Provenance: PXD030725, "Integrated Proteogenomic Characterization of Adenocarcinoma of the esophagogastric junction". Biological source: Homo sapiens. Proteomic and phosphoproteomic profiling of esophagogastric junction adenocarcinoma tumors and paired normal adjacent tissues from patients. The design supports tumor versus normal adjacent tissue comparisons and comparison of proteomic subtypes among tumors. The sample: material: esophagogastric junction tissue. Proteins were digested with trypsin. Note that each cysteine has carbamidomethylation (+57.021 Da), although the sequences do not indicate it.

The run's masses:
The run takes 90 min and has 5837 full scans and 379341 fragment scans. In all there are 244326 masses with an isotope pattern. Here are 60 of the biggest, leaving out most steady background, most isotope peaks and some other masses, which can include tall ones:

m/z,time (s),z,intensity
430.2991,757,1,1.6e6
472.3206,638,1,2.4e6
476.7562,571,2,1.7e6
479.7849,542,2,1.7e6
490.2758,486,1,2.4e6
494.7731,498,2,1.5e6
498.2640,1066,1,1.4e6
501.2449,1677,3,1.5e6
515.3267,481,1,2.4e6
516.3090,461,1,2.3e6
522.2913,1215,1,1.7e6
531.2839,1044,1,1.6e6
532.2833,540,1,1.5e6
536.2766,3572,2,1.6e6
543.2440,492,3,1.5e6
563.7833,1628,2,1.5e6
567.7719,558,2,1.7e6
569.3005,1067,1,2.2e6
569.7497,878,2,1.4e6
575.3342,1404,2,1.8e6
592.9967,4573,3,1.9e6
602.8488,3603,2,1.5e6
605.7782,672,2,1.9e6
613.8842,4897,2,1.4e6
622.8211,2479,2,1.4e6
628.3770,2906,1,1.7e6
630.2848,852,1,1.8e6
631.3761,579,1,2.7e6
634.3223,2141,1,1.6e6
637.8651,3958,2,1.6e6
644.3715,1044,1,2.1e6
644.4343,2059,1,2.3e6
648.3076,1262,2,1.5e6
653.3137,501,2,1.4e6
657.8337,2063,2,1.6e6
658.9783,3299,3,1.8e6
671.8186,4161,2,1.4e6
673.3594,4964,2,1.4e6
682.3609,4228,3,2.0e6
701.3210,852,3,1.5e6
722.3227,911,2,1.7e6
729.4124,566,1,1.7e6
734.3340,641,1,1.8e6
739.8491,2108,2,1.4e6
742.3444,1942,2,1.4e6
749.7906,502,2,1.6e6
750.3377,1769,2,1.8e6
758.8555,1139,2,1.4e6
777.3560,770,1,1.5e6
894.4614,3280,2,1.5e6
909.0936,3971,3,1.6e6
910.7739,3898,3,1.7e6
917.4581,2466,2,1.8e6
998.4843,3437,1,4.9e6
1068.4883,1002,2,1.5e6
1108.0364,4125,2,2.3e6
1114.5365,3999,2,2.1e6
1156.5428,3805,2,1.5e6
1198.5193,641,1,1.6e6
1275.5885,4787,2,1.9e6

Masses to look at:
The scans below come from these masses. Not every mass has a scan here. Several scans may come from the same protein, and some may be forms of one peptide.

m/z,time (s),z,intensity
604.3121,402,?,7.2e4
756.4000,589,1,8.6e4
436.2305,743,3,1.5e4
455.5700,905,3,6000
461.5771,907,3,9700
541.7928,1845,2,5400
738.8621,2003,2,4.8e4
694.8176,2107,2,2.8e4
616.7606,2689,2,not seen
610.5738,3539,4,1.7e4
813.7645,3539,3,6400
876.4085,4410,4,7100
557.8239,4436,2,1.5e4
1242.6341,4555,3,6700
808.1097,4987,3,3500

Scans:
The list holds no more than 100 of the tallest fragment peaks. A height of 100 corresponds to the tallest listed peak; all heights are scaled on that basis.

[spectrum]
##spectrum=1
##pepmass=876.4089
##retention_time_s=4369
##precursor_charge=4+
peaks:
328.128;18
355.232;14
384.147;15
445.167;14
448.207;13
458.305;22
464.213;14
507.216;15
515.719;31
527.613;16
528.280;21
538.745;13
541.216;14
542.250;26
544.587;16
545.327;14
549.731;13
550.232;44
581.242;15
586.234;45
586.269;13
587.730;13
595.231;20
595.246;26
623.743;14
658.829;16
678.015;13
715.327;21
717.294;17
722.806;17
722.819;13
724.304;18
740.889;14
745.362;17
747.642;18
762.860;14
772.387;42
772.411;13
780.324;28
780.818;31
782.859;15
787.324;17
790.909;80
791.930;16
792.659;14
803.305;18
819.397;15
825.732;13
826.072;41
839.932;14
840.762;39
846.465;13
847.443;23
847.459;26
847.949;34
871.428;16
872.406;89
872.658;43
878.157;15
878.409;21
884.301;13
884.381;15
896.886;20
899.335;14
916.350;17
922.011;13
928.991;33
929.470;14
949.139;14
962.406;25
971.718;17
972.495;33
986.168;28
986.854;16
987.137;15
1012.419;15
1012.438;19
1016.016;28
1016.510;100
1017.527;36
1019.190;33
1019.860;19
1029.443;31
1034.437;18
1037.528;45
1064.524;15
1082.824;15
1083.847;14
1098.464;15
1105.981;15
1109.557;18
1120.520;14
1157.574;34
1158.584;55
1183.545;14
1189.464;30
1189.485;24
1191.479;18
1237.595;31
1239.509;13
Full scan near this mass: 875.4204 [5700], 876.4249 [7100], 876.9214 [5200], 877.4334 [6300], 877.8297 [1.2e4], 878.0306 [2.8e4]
First choice: QENMHFEICPWSSYLTGAWKPDTEHAVIR
Posterior probability: 90%
Not ruled out: none
Labelled peaks: 790.91 (y14++), 1037.53 (y9+), 586.23 (b9-H2O++), 550.23 (internal FEIC), 1157.57 (y20++), 928.99 (y16++), 972.50 (y17++), 1237.60 (y21++), 1029.44 (b8+), 1016.02 (y18++), 780.32 (b12++), 595.25 (b9++), 847.46 (y15++), 1189.49 (b9+), 458.31 (y4+), 1012.44 (b16++), 787.32 (b6+), 916.35 (b7+), 527.61 (y14+++), 1012.42 (b8-NH3+), 899.34 (b7-NH3+)

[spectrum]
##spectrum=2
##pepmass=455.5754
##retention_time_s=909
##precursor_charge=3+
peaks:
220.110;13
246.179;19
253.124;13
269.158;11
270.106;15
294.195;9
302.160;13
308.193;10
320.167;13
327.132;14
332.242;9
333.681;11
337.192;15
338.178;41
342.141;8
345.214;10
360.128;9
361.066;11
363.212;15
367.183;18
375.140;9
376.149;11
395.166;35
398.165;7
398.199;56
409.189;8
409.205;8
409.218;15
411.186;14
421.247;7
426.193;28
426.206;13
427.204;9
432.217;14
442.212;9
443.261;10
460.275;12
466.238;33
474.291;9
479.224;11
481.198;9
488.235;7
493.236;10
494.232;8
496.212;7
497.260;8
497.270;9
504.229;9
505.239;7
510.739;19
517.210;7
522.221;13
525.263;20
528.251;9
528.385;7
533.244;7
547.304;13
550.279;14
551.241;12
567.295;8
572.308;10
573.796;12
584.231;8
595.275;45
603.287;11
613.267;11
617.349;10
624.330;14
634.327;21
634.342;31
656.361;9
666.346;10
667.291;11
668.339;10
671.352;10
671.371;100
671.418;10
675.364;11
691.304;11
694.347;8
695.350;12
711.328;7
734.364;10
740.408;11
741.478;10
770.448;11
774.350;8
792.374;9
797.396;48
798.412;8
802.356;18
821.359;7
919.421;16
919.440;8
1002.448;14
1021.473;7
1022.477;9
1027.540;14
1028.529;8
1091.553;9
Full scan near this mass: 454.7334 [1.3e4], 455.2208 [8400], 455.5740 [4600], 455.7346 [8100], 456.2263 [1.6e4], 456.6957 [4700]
First choice: TVHAGEVGS[Dehydrated]AEVVK
Posterior probability: 75%
Not ruled out: TVHAGEVGSAE[Dehydrated]VVK, 5%
Same sequence; the site is what is uncertain.
Labelled peaks (top candidate): 671.37 (y7+), 595.28 (b6+), 338.18 (b3+), 395.17 (internal HAGE), 466.24 (b5+), 246.18 (y2+), 510.74 (b11++), 367.18 (b8-H2O++), 409.22 (b4+), 270.11 (internal S[Dehydrated]AE), 1002.45 (b11-H2O+), 1027.54 (y11+), 320.17 (b3-H2O+), 573.80 (y12-H2O++), 770.45 (y8+), 474.29 (y4+), 694.35 (b7+)

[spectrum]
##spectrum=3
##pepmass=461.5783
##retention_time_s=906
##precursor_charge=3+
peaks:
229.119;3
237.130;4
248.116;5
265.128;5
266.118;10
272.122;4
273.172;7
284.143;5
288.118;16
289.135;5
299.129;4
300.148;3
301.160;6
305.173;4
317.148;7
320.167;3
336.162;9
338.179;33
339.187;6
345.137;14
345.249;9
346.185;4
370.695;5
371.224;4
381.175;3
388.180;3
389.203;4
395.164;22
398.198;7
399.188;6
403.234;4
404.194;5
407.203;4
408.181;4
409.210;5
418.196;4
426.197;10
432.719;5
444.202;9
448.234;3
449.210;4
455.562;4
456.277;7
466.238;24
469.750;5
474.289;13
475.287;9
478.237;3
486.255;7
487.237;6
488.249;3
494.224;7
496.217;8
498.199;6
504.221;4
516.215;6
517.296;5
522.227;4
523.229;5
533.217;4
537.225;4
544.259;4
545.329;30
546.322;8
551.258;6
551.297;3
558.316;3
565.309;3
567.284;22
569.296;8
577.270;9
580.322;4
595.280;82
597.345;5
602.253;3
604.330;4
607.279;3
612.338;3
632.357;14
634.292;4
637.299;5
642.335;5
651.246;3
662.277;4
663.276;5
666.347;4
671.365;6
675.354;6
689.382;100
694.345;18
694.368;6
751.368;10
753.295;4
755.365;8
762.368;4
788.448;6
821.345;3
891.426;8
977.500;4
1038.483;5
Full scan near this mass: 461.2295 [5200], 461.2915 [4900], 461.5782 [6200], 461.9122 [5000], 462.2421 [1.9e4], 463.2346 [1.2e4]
First choice: TVHAGEVGSAEVVK
Posterior probability: 99%
Not ruled out: none
Labelled peaks: 689.38 (y7+), 595.28 (b6+), 338.18 (b3+), 545.33 (y5+), 466.24 (b5+), 395.16 (internal HAGE), 567.28 (a6+), 694.35 (b7+), 288.12 (internal SAE), 632.36 (y6+), 345.14 (internal GSAE), 474.29 (y4+), 751.37 (b8+), 345.25 (y3+), 577.27 (b6-H2O+), 891.43 (b10-H2O+), 456.28 (y4-H2O+), 273.17 (y5++), 671.37 (y7-H2O+), 788.45 (y8+), 289.14 (b6-H2O++), 1038.48 (b11+), 409.21 (b4+), 448.23 (b5-H2O+), 320.17 (b3-H2O+), 229.12 (internal EV)

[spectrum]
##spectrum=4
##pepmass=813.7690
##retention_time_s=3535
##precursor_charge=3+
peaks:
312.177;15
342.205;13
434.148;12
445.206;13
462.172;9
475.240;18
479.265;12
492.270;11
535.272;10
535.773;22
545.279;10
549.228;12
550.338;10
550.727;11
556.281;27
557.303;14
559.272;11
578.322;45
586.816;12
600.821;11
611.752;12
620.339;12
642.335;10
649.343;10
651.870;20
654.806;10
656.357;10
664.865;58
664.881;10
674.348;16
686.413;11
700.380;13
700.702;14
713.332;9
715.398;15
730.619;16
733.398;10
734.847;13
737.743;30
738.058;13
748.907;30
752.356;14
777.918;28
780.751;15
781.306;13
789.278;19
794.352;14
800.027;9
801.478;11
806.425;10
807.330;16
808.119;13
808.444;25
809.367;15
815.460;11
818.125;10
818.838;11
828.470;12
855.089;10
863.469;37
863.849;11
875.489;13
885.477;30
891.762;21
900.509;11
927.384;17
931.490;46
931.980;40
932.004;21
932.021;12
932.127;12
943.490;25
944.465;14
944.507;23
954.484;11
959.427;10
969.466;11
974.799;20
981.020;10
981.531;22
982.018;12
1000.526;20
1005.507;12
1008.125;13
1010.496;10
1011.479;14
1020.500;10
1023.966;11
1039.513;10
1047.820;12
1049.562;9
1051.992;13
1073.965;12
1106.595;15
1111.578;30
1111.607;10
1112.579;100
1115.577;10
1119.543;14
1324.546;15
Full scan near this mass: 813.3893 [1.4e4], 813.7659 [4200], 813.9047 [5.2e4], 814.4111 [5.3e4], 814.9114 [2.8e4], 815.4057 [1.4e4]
First choice: VELHVHLDGSIKPETILYYGR
Posterior probability: 99%
Not ruled out: none
Labelled peaks: 664.87 (b12++), 931.49 (y16++), 578.32 (b5+), 885.48 (y7+), 1111.58 (y9+), 748.91 (y13++), 777.92 (b14++), 943.49 (b8+), 1000.53 (b9+), 780.75 (y20+++), 715.40 (b6+), 342.21 (b3+), 479.27 (b4+), 620.34 (y10++), 828.47 (b7+), 600.82 (b11++), 981.02 (y17++), 535.27 (b10-H2O++), 550.34 (a5+), 656.36 (b12-NH3++), 806.43 (y14++), 1049.56 (y18++)

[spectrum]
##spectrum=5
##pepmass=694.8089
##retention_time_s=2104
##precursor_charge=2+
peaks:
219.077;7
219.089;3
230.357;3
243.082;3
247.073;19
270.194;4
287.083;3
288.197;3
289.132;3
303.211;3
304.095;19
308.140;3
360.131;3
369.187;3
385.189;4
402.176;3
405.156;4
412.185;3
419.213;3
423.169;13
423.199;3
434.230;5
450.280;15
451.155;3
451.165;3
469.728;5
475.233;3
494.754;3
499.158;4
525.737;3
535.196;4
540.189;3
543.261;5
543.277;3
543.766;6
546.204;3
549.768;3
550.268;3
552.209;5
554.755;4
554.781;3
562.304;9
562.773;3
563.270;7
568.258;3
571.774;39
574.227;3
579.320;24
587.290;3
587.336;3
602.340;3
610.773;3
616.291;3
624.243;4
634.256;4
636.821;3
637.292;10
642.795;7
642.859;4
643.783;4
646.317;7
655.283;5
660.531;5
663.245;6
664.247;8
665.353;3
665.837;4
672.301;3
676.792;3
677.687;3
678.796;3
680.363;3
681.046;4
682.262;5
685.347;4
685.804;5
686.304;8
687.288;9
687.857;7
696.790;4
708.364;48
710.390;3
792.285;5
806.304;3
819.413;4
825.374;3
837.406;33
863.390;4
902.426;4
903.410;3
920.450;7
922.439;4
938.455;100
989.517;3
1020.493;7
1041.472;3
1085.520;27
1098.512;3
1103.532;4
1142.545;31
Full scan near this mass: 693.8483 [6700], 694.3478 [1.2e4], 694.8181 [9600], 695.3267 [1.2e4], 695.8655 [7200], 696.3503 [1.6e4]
First choice: DMGFTEEEFKR
Posterior probability: 99%
Not ruled out: none
Labelled peaks: 938.46 (y7+), 708.36 (y5+), 571.77 (y9++), 837.41 (y6+), 1142.55 (y9+), 1085.52 (y8+), 579.32 (y4+), 304.10 (b3+), 247.07 (b2+), 450.28 (y3+), 423.17 (a4+), 637.29 (y10++), 686.30 (precursor-H2O++ isotope), 219.08 (a2+), 920.45 (y7-H2O+), 543.77 (y8++ isotope), 663.25 (b6-H2O+), 685.80 (precursor-H2O++), 552.21 (b5+), 543.26 (y8++), 792.29 (b7-H2O+), 469.73 (y7++), 535.20 (internal EEEF), 562.77 (y9-H2O++), 303.21 (y2+), 451.17 (b4+)

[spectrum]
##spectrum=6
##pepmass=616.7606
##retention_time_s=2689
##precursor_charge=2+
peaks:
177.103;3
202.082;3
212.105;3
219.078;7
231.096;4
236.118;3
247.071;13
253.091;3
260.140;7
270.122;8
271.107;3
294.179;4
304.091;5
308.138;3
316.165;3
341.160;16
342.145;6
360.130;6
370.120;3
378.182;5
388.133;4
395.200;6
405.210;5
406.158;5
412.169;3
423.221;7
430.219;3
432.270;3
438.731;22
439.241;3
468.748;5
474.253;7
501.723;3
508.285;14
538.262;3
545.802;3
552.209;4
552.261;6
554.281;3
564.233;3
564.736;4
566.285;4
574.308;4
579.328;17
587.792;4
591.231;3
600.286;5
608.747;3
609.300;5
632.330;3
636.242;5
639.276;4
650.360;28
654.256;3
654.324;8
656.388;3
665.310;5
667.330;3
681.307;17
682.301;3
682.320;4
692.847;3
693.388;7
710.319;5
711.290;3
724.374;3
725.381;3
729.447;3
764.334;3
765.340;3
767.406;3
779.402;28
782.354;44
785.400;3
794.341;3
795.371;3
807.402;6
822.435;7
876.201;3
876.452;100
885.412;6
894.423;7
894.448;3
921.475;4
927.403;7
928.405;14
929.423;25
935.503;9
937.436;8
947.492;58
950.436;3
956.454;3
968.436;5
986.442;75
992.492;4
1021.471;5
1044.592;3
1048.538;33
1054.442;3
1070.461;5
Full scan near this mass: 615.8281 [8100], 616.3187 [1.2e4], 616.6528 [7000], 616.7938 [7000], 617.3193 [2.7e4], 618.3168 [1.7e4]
Relative to scan 5, the neutral mass is about 156.10 Da lighter. Recurring here: that scan's b2+, b3+ and b5+. Moved by the same mass: scan 5's y3+ to 294.18 (y2+ here), y4+ to 423.22 (y3+ here), y5+ to 552.26 (y4+ here), y6+ to 681.31 (y5+ here), y7+ to 782.35 (y6+ here).
First choice: DMGFTEEEFK
Posterior probability: 99%
Not ruled out: none
Labelled peaks: 986.44 (y8+), 782.35 (y6+), 929.42 (y7+), 681.31 (y5+), 341.16 (y5++), 247.07 (b2+), 423.22 (y3+), 219.08 (a2+), 552.26 (y4+), 405.21 (y3-H2O+), 304.09 (b3+), 968.44 (y8-H2O+), 406.16 (internal EEF), 552.21 (b5+), 388.13 (internal EEE), 294.18 (y2+), 370.12 (internal EEE-H2O), 764.33 (y6-H2O+)

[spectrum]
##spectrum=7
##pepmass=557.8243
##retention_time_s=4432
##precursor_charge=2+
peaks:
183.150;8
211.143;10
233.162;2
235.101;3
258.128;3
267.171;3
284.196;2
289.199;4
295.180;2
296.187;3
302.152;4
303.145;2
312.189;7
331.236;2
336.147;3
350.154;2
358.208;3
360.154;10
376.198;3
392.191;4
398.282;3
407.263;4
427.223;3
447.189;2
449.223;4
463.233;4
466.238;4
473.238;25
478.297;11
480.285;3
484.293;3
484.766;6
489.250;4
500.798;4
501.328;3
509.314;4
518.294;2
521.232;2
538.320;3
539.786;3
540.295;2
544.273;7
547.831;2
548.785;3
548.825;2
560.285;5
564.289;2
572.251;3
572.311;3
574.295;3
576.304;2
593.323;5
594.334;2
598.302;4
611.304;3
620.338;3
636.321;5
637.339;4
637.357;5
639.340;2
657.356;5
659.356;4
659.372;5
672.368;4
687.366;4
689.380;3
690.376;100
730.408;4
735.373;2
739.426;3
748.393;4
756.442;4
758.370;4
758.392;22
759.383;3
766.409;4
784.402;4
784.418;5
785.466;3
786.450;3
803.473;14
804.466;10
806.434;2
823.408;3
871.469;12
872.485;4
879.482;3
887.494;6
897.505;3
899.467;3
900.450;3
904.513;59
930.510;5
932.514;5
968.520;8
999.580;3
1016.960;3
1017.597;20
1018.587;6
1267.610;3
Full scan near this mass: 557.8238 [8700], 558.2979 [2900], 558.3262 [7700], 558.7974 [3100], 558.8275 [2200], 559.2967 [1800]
First choice: PLTLPDFLAK
Posterior probability: 99%
Not ruled out: none
Labelled peaks: 690.38 (y6+), 904.51 (y8+), 473.24 (internal LPDF), 1017.60 (y9+), 803.47 (y7+), 478.30 (y4+), 360.15 (internal PDF), 211.14 (b2+), 183.15 (a2+), 544.27 (internal PDFLA), 312.19 (b3+), 887.49 (y8-NH3+), 637.36 (b6+), 593.32 (y5+), 784.42 (b7+), 407.26 (b4-H2O+), 766.41 (b7-H2O+), 672.37 (y6-H2O+), 500.80 (y9-NH3++), 879.48 (b8-H2O+), 897.51 (b8+), 999.58 (y9-H2O+), 785.47 (y7-H2O+), 786.45 (y7-NH3+), 548.83 (precursor-H2O++), 284.20 (a3+), 331.24 (y3+), 576.30 (y5-NH3+)

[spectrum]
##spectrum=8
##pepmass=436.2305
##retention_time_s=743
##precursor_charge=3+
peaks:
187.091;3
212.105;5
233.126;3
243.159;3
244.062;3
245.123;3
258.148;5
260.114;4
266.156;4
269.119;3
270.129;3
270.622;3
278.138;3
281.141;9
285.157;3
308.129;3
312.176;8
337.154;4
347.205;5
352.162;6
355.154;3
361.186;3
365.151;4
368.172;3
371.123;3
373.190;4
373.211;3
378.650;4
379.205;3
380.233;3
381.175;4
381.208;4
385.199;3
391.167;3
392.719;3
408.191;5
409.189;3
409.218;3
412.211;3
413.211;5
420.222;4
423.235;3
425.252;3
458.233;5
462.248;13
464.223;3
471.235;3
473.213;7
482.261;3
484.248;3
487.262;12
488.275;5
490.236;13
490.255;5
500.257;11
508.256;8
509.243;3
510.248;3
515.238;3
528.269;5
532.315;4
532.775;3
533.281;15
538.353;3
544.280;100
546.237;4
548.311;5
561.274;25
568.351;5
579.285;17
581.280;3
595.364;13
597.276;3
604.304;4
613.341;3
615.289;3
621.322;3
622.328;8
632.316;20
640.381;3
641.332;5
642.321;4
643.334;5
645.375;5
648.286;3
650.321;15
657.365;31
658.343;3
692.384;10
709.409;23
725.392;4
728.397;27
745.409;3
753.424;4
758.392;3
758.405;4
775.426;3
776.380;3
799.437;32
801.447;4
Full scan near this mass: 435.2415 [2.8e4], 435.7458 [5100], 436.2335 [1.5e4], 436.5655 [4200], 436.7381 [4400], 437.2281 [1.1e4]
First choice: ELQHAALGGT[Dehydrated]ATR
Posterior probability: 70%
Not ruled out: ELQHAALGGTAT[Dehydrated]R, 20%
Same sequence; the site is what is uncertain.
Labelled peaks (top candidate): 544.28 (y6+), 799.44 (y9+), 657.37 (y7+), 728.40 (y8+), 561.27 (b5-H2O+), 632.32 (b6-H2O+), 579.29 (b5+), 650.32 (b6+), 490.24 (b4-H2O+), 487.26 (y5+), 281.14 (b5-H2O++), 508.26 (b4+), 622.33 (a6+), 413.21 (y4-NH3+), 347.21 (y3+), 532.78 (y11++), 379.21 (internal LQH), 745.41 (b7-H2O+)

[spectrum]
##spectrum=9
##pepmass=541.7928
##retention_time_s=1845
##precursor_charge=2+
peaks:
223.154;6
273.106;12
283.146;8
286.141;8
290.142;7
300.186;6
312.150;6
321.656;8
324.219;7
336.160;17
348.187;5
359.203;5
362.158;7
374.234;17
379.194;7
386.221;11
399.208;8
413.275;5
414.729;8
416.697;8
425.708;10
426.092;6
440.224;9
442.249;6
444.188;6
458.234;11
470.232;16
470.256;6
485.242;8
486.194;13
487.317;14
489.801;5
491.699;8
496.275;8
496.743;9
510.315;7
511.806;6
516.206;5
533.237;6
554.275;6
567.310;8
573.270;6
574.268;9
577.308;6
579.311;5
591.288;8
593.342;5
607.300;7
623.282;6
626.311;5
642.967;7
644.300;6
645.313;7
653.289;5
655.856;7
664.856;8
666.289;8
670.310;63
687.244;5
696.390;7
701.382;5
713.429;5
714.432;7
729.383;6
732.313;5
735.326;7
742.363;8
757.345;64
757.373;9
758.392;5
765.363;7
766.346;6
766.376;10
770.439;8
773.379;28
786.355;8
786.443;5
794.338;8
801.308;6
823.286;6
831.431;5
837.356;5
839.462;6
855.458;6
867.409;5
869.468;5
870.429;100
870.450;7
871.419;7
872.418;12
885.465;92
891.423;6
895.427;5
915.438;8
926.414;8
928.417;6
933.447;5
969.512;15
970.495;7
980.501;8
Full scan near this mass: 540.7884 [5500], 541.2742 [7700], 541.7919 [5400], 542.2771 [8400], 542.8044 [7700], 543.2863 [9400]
First choice: LVLSPDAPDR
Posterior probability: 99%
Not ruled out: none
Labelled peaks: 870.43 (y8+), 757.35 (y7+), 670.31 (y6+), 458.23 (y4+), 440.22 (y4-H2O+), 290.14 (y2+), 696.39 (b7+), 653.29 (y6-NH3+), 413.28 (b4+)

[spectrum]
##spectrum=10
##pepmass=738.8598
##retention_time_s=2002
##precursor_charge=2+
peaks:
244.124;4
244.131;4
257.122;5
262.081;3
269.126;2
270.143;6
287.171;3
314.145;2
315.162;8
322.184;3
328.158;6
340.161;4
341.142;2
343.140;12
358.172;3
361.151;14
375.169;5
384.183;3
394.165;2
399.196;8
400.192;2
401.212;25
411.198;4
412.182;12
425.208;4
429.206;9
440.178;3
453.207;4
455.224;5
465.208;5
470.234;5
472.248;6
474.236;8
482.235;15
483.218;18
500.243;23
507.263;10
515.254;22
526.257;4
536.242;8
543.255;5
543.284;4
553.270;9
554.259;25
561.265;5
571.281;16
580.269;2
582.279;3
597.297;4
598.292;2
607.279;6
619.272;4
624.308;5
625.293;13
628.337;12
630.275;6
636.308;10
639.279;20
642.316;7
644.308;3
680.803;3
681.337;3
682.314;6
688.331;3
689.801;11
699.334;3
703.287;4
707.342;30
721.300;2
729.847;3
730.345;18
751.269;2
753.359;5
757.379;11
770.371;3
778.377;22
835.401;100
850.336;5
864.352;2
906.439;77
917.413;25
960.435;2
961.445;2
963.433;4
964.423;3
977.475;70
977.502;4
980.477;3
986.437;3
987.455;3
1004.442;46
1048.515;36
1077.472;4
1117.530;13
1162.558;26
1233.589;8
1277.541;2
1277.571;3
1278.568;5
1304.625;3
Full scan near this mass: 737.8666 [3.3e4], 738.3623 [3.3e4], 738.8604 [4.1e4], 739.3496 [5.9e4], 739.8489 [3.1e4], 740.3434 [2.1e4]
First choice: TAAANAAAGAAENAFR
Posterior probability: 99%
Not ruled out: none
Labelled peaks: 835.40 (y8+), 906.44 (y9+), 977.48 (y10+), 1048.52 (y11+), 707.34 (y6+), 1162.56 (y12+), 554.26 (b7-NH3+), 500.24 (b6+), 778.38 (y7+), 730.35 (precursor-NH3++), 483.22 (b6-NH3+), 571.28 (b7+), 482.24 (b6-H2O+), 625.29 (b8-NH3+), 412.18 (b5-NH3+), 636.31 (y5+), 507.26 (y4+), 553.27 (b7-H2O+), 429.21 (b5+), 1233.59 (y13+), 315.16 (b4+), 642.32 (b8+), 682.31 (b9-NH3+), 472.25 (a6+), 328.16 (internal AAAN), 624.31 (b8-H2O+), 257.12 (internal AAN), 753.36 (b10-NH3+), 411.20 (b5-H2O+), 244.13 (b3+), 543.28 (a7+), 619.27 (y5-NH3+), 644.31 (y14-NH3++), 1304.63 (y14+), 699.33 (b9+), 688.33 (y15++), 287.17 (a4+), 322.18 (y2+), 770.37 (b10+), 729.85 (precursor-H2O++), 681.34 (b9-H2O+), 960.44 (y10-NH3+), 961.45 (y10-NH3+ isotope)
Likely interfering peptide: VTCLSCELNPER, charge 2, m/z 739.34; its peaks: 361.15 (b3+), 401.21 (y3+), 474.24 (b4+), 515.25 (y4+), 561.27 (b5+), 628.34 (y5+), 721.30 (b6+), 757.38 (y6+), 850.34 (b7+), 917.41 (y7+), 1004.44 (y8+), 1117.53 (y9+)

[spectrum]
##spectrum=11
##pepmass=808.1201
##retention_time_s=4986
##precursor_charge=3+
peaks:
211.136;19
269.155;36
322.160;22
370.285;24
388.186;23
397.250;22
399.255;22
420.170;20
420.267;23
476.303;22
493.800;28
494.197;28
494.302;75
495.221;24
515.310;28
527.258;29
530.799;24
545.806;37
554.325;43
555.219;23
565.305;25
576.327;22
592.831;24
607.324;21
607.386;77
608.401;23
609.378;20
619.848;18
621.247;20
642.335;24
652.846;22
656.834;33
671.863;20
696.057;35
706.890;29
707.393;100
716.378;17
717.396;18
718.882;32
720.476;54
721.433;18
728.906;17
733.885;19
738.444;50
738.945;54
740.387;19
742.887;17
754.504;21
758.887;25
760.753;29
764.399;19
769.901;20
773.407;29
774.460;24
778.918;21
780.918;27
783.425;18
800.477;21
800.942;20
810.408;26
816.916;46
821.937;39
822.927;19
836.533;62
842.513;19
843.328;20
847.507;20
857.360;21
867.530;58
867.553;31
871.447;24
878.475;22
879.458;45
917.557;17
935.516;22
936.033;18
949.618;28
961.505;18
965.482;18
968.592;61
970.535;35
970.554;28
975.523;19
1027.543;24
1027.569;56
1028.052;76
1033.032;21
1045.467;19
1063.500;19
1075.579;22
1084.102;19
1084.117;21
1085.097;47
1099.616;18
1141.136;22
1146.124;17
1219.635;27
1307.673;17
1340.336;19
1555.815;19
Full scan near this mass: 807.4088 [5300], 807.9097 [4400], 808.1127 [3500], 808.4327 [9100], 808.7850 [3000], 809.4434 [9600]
First choice: AALLNAILHSAYSETFLLPHLK
Posterior probability: 99%
Not ruled out: none
Labelled peaks: 607.39 (y5+), 494.30 (y4+), 968.59 (y8+), 1027.57 (y18++), 720.48 (y6+), 554.33 (b6+), 821.94 (y14++), 970.54 (y17++), 718.88 (b14-H2O++), 867.55 (y7+), 493.80 (b10-H2O++), 592.83 (y10++), 1075.58 (y19-NH3++), 878.48 (y15++), 397.25 (y3+), 769.90 (b15-NH3++), 1555.82 (b15+), 1084.10 (y19++), 619.85 (b12++), 917.56 (b9+)

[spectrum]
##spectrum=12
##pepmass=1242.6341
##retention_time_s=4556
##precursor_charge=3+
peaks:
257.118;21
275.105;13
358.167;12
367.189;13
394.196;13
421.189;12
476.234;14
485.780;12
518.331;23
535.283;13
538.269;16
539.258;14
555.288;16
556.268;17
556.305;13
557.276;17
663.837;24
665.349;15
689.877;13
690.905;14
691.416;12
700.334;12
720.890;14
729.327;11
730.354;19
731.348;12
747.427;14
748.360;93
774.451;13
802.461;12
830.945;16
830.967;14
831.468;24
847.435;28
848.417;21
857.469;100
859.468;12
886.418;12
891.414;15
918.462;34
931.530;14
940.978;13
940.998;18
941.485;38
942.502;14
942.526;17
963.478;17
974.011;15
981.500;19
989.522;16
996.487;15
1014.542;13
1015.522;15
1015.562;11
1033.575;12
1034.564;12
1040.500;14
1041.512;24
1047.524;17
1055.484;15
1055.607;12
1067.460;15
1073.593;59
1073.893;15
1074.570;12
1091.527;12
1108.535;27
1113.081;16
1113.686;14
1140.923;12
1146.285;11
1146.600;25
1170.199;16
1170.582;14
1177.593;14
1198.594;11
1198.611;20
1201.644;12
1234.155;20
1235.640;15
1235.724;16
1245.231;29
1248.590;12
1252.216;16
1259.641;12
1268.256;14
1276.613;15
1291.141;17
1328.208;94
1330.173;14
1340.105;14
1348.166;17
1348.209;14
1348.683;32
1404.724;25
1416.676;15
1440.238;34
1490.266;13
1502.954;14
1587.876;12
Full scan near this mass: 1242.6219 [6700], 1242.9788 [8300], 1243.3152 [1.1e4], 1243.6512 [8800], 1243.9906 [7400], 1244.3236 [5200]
First choice: YQQQTVVAIDLAGDETIPGSSLLPGHVQAYQEAVK
Posterior probability: 90%
Not ruled out: none
Labelled peaks: 748.36 (b6+), 918.46 (b8+), 1440.24 (y28++), 847.44 (b7+), 1146.60 (b10+), 1404.72 (y27++), 663.84 (y12++), 1198.61 (y23++), 730.35 (b6-H2O+), 941.00 (y18++), 1348.17 (y26++), 1014.54 (b9-NH3+), 556.31 (y5-H2O+), 275.11 (b2-NH3+), 1259.64 (b11+), 731.35 (b6-NH3+)

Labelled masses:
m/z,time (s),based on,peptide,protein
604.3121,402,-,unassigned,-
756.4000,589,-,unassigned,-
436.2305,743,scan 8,ELQHAALGGT[Dehydrated]ATR (site uncertain),SCAMP3
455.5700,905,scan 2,TVHAGEVGS[Dehydrated]AEVVK (uncertain),"ADA, if the peptide is right"
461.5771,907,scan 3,TVHAGEVGSAEVVK,ADA
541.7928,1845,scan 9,LVLSPDAPDR,CTDP1
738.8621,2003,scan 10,TAAANAAAGAAENAFR,SCAMP3
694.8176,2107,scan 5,DMGFTEEEFKR,ADA
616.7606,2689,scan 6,DMGFTEEEFK,ADA
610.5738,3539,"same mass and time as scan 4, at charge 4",VELHVHLDGSIKPETILYYGR,ADA
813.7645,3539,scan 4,VELHVHLDGSIKPETILYYGR,ADA
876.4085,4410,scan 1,QENMHFEICPWSSYLTGAWKPDTEHAVIR,ADA
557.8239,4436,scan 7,PLTLPDFLAK,ADA
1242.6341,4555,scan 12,YQQQTVVAIDLAGDETIPGSSLLPGHVQAYQEAVK,ADA
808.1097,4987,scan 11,AALLNAILHSAYSETFLLPHLK,NOL11

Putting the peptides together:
- Scans 1, 3, 4, 5, 6, 7 and 12: 7 peptides of Adenosine deaminase (ADA, P00813). These scans cover residues 12-32, 55-64, 172-206, 212-225, 254-282 and 314-324 of its 363 residues. Scan 2 may belong here too.
- Scans 8 and 10: 2 peptides of Secretory carrier-associated membrane protein 3 (SCAMP3, O14828). These scans cover residues 119-131 and 330-345 of its 347 residues.